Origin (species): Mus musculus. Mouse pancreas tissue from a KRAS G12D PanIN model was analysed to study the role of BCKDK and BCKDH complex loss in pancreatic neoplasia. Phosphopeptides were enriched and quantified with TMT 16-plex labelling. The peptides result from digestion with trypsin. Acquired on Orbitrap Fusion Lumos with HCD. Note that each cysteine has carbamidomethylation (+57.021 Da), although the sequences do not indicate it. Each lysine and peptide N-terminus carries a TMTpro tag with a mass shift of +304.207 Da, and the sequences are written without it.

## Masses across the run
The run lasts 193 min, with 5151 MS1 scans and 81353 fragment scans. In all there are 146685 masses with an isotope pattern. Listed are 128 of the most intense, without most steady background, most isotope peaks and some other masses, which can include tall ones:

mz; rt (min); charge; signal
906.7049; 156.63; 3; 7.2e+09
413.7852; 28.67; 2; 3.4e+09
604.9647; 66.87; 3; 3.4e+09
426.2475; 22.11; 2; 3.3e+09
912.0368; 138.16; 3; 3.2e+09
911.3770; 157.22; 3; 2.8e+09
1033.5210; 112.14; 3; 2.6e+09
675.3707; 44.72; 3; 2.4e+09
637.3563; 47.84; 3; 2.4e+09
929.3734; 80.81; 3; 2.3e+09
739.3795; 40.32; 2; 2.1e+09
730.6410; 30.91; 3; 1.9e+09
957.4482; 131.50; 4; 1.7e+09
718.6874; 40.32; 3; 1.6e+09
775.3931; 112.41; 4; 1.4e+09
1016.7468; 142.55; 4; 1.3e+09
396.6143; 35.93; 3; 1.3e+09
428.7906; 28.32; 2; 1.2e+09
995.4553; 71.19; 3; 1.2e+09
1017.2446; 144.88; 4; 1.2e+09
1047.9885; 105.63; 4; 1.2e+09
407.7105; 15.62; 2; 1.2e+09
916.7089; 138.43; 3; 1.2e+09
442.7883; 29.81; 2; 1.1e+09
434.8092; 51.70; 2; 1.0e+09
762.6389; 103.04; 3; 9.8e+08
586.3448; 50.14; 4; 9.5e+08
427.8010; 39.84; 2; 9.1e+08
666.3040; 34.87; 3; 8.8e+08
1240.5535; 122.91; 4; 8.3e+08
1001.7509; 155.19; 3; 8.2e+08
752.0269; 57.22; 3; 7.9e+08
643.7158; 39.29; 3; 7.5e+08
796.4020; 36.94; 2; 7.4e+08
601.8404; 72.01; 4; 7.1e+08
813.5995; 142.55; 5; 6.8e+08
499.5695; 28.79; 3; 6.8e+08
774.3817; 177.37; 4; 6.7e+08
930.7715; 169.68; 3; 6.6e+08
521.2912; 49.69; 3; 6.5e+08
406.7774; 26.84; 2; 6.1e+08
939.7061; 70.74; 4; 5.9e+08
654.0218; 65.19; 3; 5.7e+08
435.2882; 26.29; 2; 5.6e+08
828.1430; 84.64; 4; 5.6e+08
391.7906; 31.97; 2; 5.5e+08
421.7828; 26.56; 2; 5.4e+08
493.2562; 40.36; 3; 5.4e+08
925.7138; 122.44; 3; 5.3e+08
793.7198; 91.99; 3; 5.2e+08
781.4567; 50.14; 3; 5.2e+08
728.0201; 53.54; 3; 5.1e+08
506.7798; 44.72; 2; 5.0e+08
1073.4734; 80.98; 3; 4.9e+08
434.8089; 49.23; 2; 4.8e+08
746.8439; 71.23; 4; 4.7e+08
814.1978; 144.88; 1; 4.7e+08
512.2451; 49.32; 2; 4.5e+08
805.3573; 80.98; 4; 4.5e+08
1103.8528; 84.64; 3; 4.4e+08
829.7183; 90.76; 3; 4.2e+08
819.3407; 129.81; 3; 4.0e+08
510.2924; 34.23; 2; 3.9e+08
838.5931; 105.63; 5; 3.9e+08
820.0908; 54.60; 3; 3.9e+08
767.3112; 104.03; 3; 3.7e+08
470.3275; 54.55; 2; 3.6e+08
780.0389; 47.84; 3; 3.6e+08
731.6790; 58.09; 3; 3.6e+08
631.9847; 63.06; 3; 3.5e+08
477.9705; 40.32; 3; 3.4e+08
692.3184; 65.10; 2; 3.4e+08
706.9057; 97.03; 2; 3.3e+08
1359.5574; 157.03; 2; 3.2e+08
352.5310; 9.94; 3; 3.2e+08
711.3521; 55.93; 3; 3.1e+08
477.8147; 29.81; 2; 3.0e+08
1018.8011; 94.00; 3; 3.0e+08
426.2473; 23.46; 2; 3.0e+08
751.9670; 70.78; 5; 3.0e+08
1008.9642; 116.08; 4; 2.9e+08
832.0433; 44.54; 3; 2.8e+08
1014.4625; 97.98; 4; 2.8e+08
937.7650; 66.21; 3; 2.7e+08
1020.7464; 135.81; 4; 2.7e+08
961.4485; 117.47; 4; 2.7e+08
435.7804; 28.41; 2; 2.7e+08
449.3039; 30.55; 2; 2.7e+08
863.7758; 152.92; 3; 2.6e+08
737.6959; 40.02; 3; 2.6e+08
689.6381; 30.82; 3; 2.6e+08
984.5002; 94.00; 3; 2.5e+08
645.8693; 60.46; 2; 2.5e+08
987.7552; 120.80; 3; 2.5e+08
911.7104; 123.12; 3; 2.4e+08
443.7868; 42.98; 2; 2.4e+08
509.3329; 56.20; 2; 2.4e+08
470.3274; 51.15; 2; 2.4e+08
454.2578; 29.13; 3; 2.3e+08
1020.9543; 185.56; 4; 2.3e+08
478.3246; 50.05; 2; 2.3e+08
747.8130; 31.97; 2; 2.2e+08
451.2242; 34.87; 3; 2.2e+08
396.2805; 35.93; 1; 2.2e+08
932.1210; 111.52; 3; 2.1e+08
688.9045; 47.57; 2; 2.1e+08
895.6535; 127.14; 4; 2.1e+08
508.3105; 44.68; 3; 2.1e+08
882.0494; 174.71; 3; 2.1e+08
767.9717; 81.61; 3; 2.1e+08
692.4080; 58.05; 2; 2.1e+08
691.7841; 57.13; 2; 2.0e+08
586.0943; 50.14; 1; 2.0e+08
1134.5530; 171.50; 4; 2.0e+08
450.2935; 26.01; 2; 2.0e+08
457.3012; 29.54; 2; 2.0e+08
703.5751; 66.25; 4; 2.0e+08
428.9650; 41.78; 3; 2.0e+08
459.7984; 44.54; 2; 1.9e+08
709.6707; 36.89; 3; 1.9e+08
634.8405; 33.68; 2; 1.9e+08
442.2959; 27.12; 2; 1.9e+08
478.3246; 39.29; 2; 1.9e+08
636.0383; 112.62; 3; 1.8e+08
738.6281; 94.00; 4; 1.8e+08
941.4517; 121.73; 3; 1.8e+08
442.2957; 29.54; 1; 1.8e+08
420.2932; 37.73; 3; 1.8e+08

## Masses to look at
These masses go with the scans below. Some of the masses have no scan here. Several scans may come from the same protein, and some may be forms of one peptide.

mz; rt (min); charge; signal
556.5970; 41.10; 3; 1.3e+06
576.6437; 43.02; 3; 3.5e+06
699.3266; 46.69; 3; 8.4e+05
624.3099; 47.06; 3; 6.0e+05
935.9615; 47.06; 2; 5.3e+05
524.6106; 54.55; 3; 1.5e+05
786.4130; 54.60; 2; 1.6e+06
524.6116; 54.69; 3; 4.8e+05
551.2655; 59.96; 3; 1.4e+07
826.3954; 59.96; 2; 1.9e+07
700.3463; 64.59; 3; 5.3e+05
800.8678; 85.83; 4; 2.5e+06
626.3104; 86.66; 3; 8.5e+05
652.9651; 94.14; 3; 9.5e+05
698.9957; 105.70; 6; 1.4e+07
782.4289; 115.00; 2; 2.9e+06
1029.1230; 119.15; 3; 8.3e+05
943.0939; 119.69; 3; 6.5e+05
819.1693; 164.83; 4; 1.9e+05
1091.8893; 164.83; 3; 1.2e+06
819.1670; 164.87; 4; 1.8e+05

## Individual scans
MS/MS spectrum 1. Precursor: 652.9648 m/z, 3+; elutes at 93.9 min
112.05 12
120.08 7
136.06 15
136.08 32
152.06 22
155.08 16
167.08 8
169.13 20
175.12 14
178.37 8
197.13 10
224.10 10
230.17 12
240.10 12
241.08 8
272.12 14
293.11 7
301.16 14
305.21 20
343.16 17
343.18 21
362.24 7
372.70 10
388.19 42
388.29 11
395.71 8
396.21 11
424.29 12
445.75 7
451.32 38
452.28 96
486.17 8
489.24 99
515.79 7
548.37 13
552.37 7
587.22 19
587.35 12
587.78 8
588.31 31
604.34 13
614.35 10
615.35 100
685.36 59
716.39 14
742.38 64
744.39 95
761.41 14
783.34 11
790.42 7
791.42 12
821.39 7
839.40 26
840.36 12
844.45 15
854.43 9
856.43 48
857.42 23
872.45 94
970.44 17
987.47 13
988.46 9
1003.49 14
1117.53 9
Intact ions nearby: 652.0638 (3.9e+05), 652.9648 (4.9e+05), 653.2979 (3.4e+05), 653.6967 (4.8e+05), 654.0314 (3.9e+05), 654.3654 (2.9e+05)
Ions assigned: 175.12 = y1, 486.17 = y4, 587.22 = y5, 783.34 = y7, 840.36 = y8, 452.28 = b1, 615.35 = b2, 744.39 = b3, 872.45 = b4, 1003.49 = b5, 1117.53 = b6, 301.16 = y3-H3PO4, 388.19 = y4-H3PO4, 489.24 = y5-H3PO4, 588.31 = y6-H3PO4, 685.36 = y7-H3PO4, 343.18 = y7-H3PO4 2+, 742.38 = y8-H3PO4, 856.43 = y9-H3PO4, 987.47 = y10-H3PO4, 854.43 = b4-H2O, 424.29 = a1, 587.35 = a2, 716.39 = a3, 844.45 = a4, 155.08 = internal GP, 169.13 = internal PV-CO, 197.13 = internal PV, 293.11 = internal YE, 120.08 = immonium F, 136.08 = immonium Y, 305.21 = whole tag
Ranking: {"FYEQMNGPVTSGS[+79.9663]R": "very likely"}
From: Elongation factor 1-delta (Eef1d, P57776)

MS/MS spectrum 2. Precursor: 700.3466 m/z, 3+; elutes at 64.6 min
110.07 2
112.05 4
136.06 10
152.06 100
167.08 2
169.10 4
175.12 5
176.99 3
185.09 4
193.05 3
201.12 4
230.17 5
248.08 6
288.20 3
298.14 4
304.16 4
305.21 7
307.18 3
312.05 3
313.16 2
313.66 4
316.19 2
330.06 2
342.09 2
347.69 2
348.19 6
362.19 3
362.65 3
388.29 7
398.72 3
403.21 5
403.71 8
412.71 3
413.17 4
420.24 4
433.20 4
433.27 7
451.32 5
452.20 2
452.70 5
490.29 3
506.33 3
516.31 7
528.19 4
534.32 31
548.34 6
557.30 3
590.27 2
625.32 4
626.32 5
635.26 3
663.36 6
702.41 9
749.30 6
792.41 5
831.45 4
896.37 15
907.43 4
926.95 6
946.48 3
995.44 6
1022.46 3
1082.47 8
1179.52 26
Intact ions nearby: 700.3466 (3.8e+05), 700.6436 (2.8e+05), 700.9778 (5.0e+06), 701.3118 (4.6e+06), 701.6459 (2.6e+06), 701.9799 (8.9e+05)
Ions assigned: 433.27 = b2, 534.32 = b3, 702.41 = b5, 831.45 = b6, 946.48 = b7, 926.95 = b12 2+, 516.31 = b3-H2O, 506.33 = a3, 305.21 = whole tag
Ranking: {"GATPAEDDEDKDID": "very likely"}
From: Elongation factor 1-delta (Eef1d, P57776)

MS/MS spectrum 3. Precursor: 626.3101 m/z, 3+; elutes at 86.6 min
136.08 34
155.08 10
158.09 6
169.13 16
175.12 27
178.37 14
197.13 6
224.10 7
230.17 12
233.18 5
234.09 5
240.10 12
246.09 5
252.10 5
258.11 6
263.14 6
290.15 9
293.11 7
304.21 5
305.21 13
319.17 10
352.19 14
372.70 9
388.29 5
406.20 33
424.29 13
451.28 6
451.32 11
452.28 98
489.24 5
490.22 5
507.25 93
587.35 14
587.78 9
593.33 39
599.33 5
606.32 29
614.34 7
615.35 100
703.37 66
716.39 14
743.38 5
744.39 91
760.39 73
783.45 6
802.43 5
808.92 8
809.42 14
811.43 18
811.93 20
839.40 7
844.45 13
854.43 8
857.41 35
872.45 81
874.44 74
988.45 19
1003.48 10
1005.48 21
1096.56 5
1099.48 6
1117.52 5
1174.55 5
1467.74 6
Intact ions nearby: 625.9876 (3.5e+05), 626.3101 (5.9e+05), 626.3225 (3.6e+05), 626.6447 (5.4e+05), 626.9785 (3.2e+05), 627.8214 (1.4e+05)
Against scan 1, the neutral mass is about 79.96 Da lighter. The peaks in common include that scan's b1, b2, b3, b4, b5, b6 and y1. Shifted by that mass: scan 1's y4 to 406.20, y5 to 507.25, y7 to 703.37, y8 to 760.39.
Ions assigned: 175.12 = y1, 319.17 = y3, 406.20 = y4, 507.25 = y5, 606.32 = y6, 703.37 = y7, 352.19 = y7 2+, 760.39 = y8, 874.44 = y9, 1005.48 = y10, 452.28 = b1, 615.35 = b2, 744.39 = b3, 872.45 = b4, 1003.48 = b5, 1117.52 = b6, 1174.55 = b7, 158.09 = y1-NH3, 489.24 = y5-H2O, 490.22 = y5-NH3, 857.41 = y9-NH3, 988.45 = y10-NH3, 854.43 = b4-H2O, 424.29 = a1, 587.35 = a2, 716.39 = a3, 844.45 = a4, 155.08 = internal GP, 169.13 = internal PV-CO, 197.13 = internal PV, 240.10 = internal EQ-H2O, 246.09 = internal MN, 258.11 = internal EQ, 293.11 = internal YE, 136.08 = immonium Y, 305.21 = whole tag
Ranking: {"FYEQMNGPVTSGSR": "near certain"}
From: Elongation factor 1-delta (Eef1d, P57776)

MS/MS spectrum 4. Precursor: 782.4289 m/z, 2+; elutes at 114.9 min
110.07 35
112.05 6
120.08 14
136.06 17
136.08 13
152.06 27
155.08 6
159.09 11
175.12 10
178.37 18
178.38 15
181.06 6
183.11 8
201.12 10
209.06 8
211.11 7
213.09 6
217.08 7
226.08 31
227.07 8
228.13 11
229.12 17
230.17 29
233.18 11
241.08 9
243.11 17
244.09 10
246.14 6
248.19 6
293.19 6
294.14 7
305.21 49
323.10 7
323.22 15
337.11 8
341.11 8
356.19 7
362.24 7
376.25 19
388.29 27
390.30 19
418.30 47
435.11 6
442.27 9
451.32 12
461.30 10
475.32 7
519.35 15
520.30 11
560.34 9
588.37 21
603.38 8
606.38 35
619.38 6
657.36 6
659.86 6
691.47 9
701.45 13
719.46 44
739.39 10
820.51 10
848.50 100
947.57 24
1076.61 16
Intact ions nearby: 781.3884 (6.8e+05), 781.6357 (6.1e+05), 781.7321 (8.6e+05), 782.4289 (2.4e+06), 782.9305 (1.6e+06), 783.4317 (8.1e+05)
Ions assigned: 246.14 = y2, 418.30 = b1, 519.35 = b2, 606.38 = b3, 719.46 = b4, 848.50 = b5, 947.57 = b6, 1076.61 = b7, 228.13 = y2-H2O, 229.12 = y2-NH3, 356.19 = y3-H2O, 588.37 = b3-H2O, 701.45 = b4-H2O, 390.30 = a1, 691.47 = a4, 820.51 = a5, 305.21 = whole tag
Ranking: {"ITSLEVENQNL": "near certain"}
From: Elongation factor 1-delta (Eef1d, P57776)

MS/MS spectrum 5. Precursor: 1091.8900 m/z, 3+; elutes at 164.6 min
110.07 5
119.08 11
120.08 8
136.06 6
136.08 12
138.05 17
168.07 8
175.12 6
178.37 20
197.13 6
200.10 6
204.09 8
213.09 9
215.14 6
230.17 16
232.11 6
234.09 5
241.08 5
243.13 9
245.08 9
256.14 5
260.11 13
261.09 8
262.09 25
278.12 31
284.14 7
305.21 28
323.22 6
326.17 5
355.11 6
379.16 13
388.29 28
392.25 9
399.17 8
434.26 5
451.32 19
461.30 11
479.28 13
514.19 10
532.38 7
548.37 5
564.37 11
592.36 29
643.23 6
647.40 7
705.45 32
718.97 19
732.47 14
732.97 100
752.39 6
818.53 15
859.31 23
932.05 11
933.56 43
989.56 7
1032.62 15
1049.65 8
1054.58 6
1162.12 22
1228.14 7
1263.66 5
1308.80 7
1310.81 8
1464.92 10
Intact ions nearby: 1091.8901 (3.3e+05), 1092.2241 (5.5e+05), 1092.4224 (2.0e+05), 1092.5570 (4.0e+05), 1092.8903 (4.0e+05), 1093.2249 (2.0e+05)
Ions assigned: 278.12 = y2, 379.16 = y3, 392.25 = b1, 479.28 = b2, 592.36 = b3, 705.45 = b4, 818.53 = b5, 933.56 = b6, 1032.62 = b7, 1464.92 = b8, 732.97 = b8 2+, 932.05 = b11 2+, 989.56 = b12 2+, 1162.12 = b15 2+, 260.11 = y2-H2O, 564.37 = a3, 200.10 = internal AQ, 215.14 = internal LE-CO, 234.09 = internal TC-CO, 243.13 = internal LE, 245.08 = internal DE, 256.14 = internal PW-CO, 262.09 = internal TC, 284.14 = internal PW, 399.17 = internal PWD, 514.19 = internal PWDD, 532.38 = internal VK, 643.23 = internal PWDDE, 647.40 = internal DVK, 305.21 = whole tag
Ranking: {"SSILLDVKPWDDETDMAQLETCV": "near certain"}
From: Elongation factor 1-delta (Eef1d, P57776)

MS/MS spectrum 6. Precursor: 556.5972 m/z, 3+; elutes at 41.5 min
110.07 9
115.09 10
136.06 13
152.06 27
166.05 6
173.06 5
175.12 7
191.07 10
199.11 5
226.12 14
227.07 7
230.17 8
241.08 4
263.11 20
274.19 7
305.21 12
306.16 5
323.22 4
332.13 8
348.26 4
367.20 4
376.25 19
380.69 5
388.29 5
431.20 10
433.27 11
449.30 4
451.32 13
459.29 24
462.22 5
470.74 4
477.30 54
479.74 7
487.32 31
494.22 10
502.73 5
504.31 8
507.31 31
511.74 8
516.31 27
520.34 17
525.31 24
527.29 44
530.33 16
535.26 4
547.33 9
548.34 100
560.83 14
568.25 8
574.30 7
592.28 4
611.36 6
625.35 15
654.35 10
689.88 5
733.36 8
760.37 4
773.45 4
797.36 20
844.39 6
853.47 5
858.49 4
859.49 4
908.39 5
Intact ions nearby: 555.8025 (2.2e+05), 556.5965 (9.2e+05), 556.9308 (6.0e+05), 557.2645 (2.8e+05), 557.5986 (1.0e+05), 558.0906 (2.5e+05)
Ions assigned: 166.05 = y1, 263.11 = y2, 376.25 = b1, 477.30 = b2, 548.34 = b3, 773.45 = b5, 199.11 = y2-CH4SO, 332.13 = y3-H3PO4, 431.20 = y4-H3PO4, 568.25 = y5-H3PO4, 797.36 = y7-H3PO4, 511.74 = y9-H3PO4 2+, 459.29 = b2-H2O, 530.33 = b3-H2O, 654.35 = b10-H3PO4 2+, 348.26 = a1, 449.30 = a2, 520.34 = a3, 535.26 = prec-CH4SO 3+, 226.12 = internal PQ, 592.28 = internal PQTQH, 110.07 = immonium H, 305.21 = whole tag
Ranking: {"ATAPQTQHVS[+79.9663]PM[+15.9949]": "likely", "ATAPQTQHVS[+79.9663]P[+15.9949]M": "long shot"}
The peaks do not settle the modification site.
From: Elongation factor 1-delta (Eef1d, P57776)

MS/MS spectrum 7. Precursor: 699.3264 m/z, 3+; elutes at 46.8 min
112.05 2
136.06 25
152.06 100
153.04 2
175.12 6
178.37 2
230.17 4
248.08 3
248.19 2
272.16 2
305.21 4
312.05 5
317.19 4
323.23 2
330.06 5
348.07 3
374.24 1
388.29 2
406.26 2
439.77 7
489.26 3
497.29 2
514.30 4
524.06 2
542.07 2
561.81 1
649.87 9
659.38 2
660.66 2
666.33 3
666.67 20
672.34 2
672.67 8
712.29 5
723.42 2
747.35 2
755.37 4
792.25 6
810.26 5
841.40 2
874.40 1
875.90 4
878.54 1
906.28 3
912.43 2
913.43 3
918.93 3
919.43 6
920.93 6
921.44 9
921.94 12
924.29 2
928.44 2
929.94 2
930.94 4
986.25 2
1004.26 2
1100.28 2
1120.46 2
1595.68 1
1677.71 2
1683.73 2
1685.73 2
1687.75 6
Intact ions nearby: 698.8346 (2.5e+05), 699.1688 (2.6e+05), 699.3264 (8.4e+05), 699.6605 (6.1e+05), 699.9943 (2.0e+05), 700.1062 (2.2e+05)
Ions assigned: 175.12 = y1, 317.19 = y3, 878.54 = y5, 439.77 = y5 2+, 497.29 = y6 2+, 561.81 = y7 2+, 755.37 = y10 2+, 489.26 = b2-H3PO4, 747.35 = b4-H3PO4, 1120.46 = b7-H3PO4, 841.40 = b9-H3PO4 2+, 666.67 = prec-H3PO4 3+, 305.21 = whole tag
Ranking: {"S[+79.9663]DEEEEDKEAAR": "very likely"}
From: Elongation factor 1-delta (Eef1d, P57776)

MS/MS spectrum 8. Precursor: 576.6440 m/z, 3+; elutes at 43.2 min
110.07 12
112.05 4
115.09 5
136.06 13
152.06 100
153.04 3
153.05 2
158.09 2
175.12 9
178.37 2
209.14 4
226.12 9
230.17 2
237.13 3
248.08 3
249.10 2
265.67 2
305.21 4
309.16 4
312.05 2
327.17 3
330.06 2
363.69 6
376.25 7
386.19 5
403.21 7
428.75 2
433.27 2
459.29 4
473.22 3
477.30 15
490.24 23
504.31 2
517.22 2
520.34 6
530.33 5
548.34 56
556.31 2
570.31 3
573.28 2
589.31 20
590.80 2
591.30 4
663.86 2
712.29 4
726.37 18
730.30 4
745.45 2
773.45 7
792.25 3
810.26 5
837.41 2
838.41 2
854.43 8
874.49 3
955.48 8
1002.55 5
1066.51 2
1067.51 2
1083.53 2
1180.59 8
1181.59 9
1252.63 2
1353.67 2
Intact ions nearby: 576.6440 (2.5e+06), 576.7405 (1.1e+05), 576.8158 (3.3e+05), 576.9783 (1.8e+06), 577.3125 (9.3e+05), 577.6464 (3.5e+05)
Ions assigned: 175.12 = y1, 403.21 = y3, 490.24 = y4, 589.31 = y5, 726.37 = y6, 363.69 = y6 2+, 854.43 = y7, 955.48 = y8, 1083.53 = y9, 1180.59 = y10, 590.80 = y10 2+, 376.25 = b1, 477.30 = b2, 548.34 = b3, 773.45 = b5, 874.49 = b6, 1002.55 = b7, 570.31 = b8 2+, 158.09 = y1-NH3, 386.19 = y3-NH3, 473.22 = y4-NH3, 837.41 = y7-NH3, 1066.51 = y9-NH3, 459.29 = b2-H2O, 530.33 = b3-H2O, 520.34 = a3, 745.45 = a5, 209.14 = internal HV-CO, 226.12 = internal PQ, 237.13 = internal HV, 309.16 = internal PQT-H2O, 327.17 = internal PQT, 110.07 = immonium H, 305.21 = whole tag, 838.41 = y7-NH3 isotope, 1067.51 = y9-NH3 isotope, 1181.59 = y10 isotope
Ranking: {"ATAPQTQHVSPMR": "near certain"}
From: Elongation factor 1-delta (Eef1d, P57776)

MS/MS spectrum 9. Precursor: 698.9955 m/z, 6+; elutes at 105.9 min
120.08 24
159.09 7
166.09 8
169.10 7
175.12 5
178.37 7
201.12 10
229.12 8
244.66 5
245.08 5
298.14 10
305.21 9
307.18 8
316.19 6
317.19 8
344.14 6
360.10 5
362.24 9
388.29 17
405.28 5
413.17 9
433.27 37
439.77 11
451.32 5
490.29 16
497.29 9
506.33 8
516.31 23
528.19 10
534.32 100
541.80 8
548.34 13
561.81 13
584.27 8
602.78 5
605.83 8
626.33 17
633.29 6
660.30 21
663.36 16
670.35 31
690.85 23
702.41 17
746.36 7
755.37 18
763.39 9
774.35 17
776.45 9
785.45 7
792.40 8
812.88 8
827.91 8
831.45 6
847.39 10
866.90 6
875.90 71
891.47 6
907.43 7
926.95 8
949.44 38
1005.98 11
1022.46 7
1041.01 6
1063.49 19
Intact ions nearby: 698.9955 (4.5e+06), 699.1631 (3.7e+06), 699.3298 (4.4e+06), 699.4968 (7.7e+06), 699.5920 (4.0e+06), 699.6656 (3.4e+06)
Against scan 7, the neutral mass is about 2092.97 Da heavier. Recurring here: scan 7's y1, y3, y5 2+, y6 2+, y7 2+ and y10 2+.
Ions assigned: 175.12 = y1, 317.19 = y3, 439.77 = y5 2+, 497.29 = y6 2+, 561.81 = y7 2+, 626.33 = y8 2+, 690.85 = y9 2+, 755.37 = y10 2+, 812.88 = y11 2+, 362.24 = b1, 433.27 = b2, 534.32 = b3, 702.41 = b5, 831.45 = b6, 926.95 = b12 2+, 1041.01 = b14 2+, 746.36 = y10-H2O 2+, 847.39 = y12-H3PO4 2+, 875.90 = y13-H3PO4 2+, 949.44 = y14-H3PO4 2+, 1005.98 = y15-H3PO4 2+, 1063.49 = y16-H3PO4 2+, 516.31 = b3-H2O, 405.28 = a2, 506.33 = a3, 169.10 = internal PA, 201.12 = internal DI-CO, 229.12 = internal DI, 245.08 = internal ED, 298.14 = internal PAE, 344.14 = internal DID, 360.10 = internal EDD, 413.17 = internal PAED, 528.19 = internal PAEDD, 548.34 = internal DK, 663.36 = internal DKD, 776.45 = internal DKDI, 792.40 = internal DEDK, 120.08 = immonium F, 305.21 = whole tag
Ranking: {"GATPAEDDEDKDIDLFGS[+79.9663]DEEEEDKEAAR": "near certain"}
From: Elongation factor 1-delta (Eef1d, P57776)

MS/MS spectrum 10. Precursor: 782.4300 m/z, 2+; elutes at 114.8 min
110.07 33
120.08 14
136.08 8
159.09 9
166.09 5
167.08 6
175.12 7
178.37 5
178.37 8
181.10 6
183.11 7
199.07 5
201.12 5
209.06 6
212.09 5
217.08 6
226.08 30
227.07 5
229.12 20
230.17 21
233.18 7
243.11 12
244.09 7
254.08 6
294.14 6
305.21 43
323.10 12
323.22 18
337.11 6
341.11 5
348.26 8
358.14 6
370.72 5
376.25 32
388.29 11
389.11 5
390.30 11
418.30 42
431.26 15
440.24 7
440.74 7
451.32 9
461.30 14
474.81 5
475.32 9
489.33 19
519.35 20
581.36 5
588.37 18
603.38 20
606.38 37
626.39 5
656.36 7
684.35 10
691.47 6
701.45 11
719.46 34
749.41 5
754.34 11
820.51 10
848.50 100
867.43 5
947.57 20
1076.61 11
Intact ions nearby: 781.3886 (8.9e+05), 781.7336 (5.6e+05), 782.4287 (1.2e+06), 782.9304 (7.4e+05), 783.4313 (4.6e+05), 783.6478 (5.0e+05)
The same precursor as scan 4 and at about the same time. Recurring here: scan 4's b1, b2, b3, b4, b5, b6 and b7.
Ions assigned: 418.30 = b1, 519.35 = b2, 606.38 = b3, 719.46 = b4, 848.50 = b5, 947.57 = b6, 1076.61 = b7, 229.12 = y2-NH3, 588.37 = b3-H2O, 701.45 = b4-H2O, 390.30 = a1, 691.47 = a4, 820.51 = a5, 305.21 = whole tag
Ranking: {"ITSLEVENQNL": "near certain"}
From: Elongation factor 1-delta (Eef1d, P57776)

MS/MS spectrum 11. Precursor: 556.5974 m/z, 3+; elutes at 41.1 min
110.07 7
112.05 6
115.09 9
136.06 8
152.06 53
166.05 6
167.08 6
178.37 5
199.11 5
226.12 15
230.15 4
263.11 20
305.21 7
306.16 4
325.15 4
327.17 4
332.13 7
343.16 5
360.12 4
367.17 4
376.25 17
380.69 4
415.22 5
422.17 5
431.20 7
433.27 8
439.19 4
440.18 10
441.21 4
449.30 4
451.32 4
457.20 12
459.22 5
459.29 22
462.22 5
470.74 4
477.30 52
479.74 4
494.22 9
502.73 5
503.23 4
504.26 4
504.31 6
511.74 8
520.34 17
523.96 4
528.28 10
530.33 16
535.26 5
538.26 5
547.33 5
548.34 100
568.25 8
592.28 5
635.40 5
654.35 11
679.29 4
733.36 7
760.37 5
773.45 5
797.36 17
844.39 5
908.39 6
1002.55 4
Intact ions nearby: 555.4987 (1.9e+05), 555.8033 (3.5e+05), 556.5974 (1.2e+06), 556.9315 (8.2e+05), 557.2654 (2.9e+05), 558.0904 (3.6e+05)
Compared with scan 8, the neutral mass is about 60.14 Da lighter. Recurring here: scan 8's b1, b2, b3, b5 and b7.
Ions assigned: 166.05 = y1, 263.11 = y2, 376.25 = b1, 477.30 = b2, 548.34 = b3, 773.45 = b5, 1002.55 = b7, 199.11 = y2-CH4SO, 332.13 = y3-H3PO4, 431.20 = y4-H3PO4, 568.25 = y5-H3PO4, 797.36 = y7-H3PO4, 511.74 = y9-H3PO4 2+, 459.29 = b2-H2O, 530.33 = b3-H2O, 654.35 = b10-H3PO4 2+, 449.30 = a2, 520.34 = a3, 535.26 = prec-CH4SO 3+, 226.12 = internal PQ, 327.17 = internal PQT, 367.17 = internal TQH, 592.28 = internal PQTQH, 110.07 = immonium H, 305.21 = whole tag
Ranking: {"ATAPQTQHVS[+79.9663]PM[+15.9949]": "likely", "ATAPQTQHVS[+79.9663]P[+15.9949]M": "long shot"}
The peaks do not settle the modification site.
From: Elongation factor 1-delta (Eef1d, P57776)

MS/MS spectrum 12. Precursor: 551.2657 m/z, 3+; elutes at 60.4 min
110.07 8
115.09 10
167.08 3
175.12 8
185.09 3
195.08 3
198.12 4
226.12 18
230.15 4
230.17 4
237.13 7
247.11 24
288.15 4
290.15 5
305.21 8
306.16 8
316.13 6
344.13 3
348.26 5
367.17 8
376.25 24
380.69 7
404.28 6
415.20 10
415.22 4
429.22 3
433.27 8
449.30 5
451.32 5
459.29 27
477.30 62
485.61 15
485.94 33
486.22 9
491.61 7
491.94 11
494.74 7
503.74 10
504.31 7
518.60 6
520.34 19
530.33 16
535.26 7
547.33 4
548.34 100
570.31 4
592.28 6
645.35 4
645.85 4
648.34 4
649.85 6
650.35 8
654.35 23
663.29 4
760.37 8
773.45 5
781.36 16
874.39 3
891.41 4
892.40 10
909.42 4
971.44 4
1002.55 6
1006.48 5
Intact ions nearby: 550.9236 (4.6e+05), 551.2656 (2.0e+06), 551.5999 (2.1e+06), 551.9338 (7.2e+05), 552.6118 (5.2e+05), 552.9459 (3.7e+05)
Relative to scan 8, the neutral mass is about 76.13 Da lighter. Recurring here: scan 8's b1, b2, b3, b5, b7 and b8 2+.
Ions assigned: 247.11 = y2, 376.25 = b1, 477.30 = b2, 548.34 = b3, 773.45 = b5, 1002.55 = b7, 570.31 = b8 2+, 316.13 = y3-H3PO4, 415.20 = y4-H3PO4, 781.36 = y7-H3PO4, 909.42 = y8-H3PO4, 1006.48 = y9-H3PO4, 503.74 = y9-H3PO4 2+, 459.29 = b2-H2O, 530.33 = b3-H2O, 654.35 = b10-H3PO4 2+, 348.26 = a1, 449.30 = a2, 520.34 = a3, 198.12 = internal PQ-CO, 226.12 = internal PQ, 237.13 = internal HV, 367.17 = internal TQH, 592.28 = internal PQTQH, 110.07 = immonium H, 305.21 = whole tag
Ranking: {"ATAPQTQHVS[+79.9663]PM": "near certain"}
From: Elongation factor 1-delta (Eef1d, P57776)

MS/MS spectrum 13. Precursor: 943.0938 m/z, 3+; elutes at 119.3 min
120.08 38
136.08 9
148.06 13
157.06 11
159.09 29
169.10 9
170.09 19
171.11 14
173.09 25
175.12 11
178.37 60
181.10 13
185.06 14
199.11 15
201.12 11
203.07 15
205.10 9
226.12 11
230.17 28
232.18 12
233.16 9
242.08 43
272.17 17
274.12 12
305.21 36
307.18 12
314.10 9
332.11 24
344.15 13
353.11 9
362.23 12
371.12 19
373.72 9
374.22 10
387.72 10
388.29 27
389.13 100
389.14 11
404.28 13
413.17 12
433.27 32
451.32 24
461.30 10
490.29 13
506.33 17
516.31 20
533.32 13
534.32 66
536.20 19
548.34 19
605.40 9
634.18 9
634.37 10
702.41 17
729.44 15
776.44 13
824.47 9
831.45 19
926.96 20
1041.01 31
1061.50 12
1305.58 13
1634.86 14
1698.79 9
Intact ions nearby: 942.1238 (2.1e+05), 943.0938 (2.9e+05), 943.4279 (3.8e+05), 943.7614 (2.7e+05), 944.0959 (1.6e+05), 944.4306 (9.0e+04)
Against scan 9, this peptide measures about 1361.67 Da lighter. Recurring here: that scan's b1, b2, b3, b5, b6, b12 2+ and b14 2+.
Ions assigned: 148.06 = y1, 634.18 = y5, 362.23 = b1, 433.27 = b2, 534.32 = b3, 702.41 = b5, 831.45 = b6, 1061.50 = b8, 1305.58 = b10, 926.96 = b12 2+, 1041.01 = b14 2+, 332.11 = y3-H3PO4, 389.13 = y4-H3PO4, 536.20 = y5-H3PO4, 516.31 = b3-H2O, 506.33 = a3, 344.15 = internal DID, 413.17 = internal PAED, 776.44 = internal DKDI, 120.08 = immonium F, 305.21 = whole tag
Ranking: {"GATPAEDDEDKDIDLFGS[+79.9663]DE": "near certain"}
From: Elongation factor 1-delta (Eef1d, P57776)

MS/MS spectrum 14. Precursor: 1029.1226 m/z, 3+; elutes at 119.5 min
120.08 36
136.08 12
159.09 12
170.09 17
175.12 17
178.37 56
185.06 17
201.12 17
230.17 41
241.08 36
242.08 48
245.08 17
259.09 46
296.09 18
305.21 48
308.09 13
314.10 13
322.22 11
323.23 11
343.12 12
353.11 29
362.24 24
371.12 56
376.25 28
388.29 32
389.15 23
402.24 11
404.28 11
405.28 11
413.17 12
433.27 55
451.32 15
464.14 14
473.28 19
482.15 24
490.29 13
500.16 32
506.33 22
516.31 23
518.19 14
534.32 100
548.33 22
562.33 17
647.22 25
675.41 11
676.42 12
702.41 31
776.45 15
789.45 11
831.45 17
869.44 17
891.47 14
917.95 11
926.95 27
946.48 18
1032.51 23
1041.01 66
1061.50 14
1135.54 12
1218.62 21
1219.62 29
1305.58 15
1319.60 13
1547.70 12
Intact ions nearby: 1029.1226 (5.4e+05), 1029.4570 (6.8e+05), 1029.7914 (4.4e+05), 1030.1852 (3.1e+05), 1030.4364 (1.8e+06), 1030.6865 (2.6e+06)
Compared with scan 13, the neutral mass is about 258.09 Da heavier. Recurring here: that scan's b2, b3, b5, b6, b8, b10, b12 2+ and b14 2+.
Ions assigned: 362.24 = b1, 433.27 = b2, 534.32 = b3, 702.41 = b5, 831.45 = b6, 946.48 = b7, 1061.50 = b8, 1305.58 = b10, 869.44 = b11 2+, 926.95 = b12 2+, 1041.01 = b14 2+, 259.09 = y2-H2O, 647.22 = y6-H3PO4, 516.31 = b3-H2O, 917.95 = b12-H2O 2+, 1032.51 = b14-NH3 2+, 405.28 = a2, 506.33 = a3, 413.17 = internal PAED, 776.45 = internal DKDI, 120.08 = immonium F, 305.21 = whole tag
Ranking: {"GATPAEDDEDKDIDLFGS[+79.9663]DEEE": "near certain"}
From: Elongation factor 1-delta (Eef1d, P57776)

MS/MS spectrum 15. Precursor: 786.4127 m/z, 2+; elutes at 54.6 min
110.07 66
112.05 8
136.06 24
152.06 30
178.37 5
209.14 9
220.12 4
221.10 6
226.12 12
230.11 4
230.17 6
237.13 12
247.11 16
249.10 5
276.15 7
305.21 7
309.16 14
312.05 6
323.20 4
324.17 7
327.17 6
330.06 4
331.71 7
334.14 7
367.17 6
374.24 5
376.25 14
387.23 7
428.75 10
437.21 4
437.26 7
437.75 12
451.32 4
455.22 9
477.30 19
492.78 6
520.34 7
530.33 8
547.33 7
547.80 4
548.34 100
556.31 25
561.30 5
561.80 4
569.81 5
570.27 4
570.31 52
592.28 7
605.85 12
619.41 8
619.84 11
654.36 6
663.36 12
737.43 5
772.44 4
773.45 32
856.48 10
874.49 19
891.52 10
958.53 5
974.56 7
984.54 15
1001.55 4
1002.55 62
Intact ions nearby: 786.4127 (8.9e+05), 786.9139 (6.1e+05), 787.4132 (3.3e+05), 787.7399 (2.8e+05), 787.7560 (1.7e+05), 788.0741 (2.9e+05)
Compared with scan 12, the neutral mass is about 79.96 Da lighter. Shared peaks include scan 12's b1, b2, b3, b5, b7, b8 2+ and y2.
Ions assigned: 247.11 = y2, 334.14 = y3, 570.27 = y5, 376.25 = b1, 477.30 = b2, 548.34 = b3, 773.45 = b5, 874.49 = b6, 1002.55 = b7, 570.31 = b8 2+, 619.84 = b9 2+, 663.36 = b10 2+, 530.33 = b3-H2O, 856.48 = b6-H2O, 984.54 = b7-H2O, 561.30 = b8-H2O 2+, 561.80 = b8-NH3 2+, 654.36 = b10-H2O 2+, 520.34 = a3, 974.56 = a7, 209.14 = internal HV-CO, 226.12 = internal PQ, 230.11 = internal QT, 237.13 = internal HV, 309.16 = internal PQT-H2O, 324.17 = internal HVS, 327.17 = internal PQT, 367.17 = internal TQH, 455.22 = internal PQTQ, 592.28 = internal PQTQH, 110.07 = immonium H, 305.21 = whole tag
Ranking: {"ATAPQTQHVSPM": "near certain"}
From: Elongation factor 1-delta (Eef1d, P57776)

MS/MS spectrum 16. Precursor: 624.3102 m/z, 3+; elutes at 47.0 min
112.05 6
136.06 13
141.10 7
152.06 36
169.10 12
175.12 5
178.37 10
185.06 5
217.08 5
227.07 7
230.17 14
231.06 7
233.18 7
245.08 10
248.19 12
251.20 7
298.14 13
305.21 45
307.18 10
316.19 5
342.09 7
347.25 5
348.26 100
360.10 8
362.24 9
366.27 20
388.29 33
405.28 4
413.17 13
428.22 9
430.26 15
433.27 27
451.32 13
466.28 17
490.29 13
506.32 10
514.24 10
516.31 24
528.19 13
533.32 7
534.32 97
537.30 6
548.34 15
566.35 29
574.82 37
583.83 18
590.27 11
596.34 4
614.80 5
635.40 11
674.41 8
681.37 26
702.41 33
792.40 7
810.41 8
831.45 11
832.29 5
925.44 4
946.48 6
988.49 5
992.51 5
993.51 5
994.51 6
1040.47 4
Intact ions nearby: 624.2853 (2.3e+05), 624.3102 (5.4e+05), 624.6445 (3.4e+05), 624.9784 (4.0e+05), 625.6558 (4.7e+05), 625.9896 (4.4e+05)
Against scan 2, the neutral mass is about 228.11 Da lighter. The peaks in common include that scan's b2, b3, b5, b6 and b7.
Ions assigned: 566.35 = y2, 681.37 = y3, 810.41 = y4, 925.44 = y5, 1040.47 = y6, 362.24 = b1, 433.27 = b2, 534.32 = b3, 702.41 = b5, 831.45 = b6, 946.48 = b7, 548.34 = y2-H2O, 792.40 = y4-H2O, 516.31 = b3-H2O, 405.28 = a2, 506.32 = a3, 674.41 = a5, 298.14 = internal PAE, 342.09 = internal EDD-H2O, 360.10 = internal EDD, 413.17 = internal PAED, 528.19 = internal PAEDD, 305.21 = whole tag
Ranking: {"GATPAEDDEDKD": "near certain"}
From: Elongation factor 1-delta (Eef1d, P57776)

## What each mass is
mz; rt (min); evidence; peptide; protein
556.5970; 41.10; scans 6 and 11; ATAPQTQHVS[+79.9663]PM[+15.9949] (site uncertain); Eef1d
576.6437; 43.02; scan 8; ATAPQTQHVSPMR; Eef1d
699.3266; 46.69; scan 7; S[+79.9663]DEEEEDKEAAR; Eef1d
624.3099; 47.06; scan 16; GATPAEDDEDKD; Eef1d
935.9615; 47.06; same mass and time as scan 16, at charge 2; GATPAEDDEDKD; Eef1d
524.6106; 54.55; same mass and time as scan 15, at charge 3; ATAPQTQHVSPM; Eef1d
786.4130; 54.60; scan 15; ATAPQTQHVSPM; Eef1d
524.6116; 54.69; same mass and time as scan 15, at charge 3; ATAPQTQHVSPM; Eef1d
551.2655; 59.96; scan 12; ATAPQTQHVS[+79.9663]PM; Eef1d
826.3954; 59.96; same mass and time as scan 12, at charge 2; ATAPQTQHVS[+79.9663]PM; Eef1d
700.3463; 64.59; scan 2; GATPAEDDEDKDID; Eef1d
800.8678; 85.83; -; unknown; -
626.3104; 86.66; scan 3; FYEQMNGPVTSGSR; Eef1d
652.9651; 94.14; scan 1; FYEQMNGPVTSGS[+79.9663]R; Eef1d
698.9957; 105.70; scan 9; GATPAEDDEDKDIDLFGS[+79.9663]DEEEEDKEAAR; Eef1d
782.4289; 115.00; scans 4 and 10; ITSLEVENQNL; Eef1d
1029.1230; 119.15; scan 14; GATPAEDDEDKDIDLFGS[+79.9663]DEEE; Eef1d
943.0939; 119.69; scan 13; GATPAEDDEDKDIDLFGS[+79.9663]DE; Eef1d
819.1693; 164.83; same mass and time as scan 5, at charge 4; SSILLDVKPWDDETDMAQLETCV; Eef1d
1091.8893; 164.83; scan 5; SSILLDVKPWDDETDMAQLETCV; Eef1d
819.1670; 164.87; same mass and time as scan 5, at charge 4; SSILLDVKPWDDETDMAQLETCV; Eef1d

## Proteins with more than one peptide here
- Scans 1, 2, 3, 4, 5, 6, 7, 8, 9, 10, 11, 12, 13, 14, 15 and 16: 11 peptides of Elongation factor 1-delta (Eef1d, P57776). These scans cover residues 25-38, 84-94, 124-136, 145-173 and 196-218 of its 281 residues.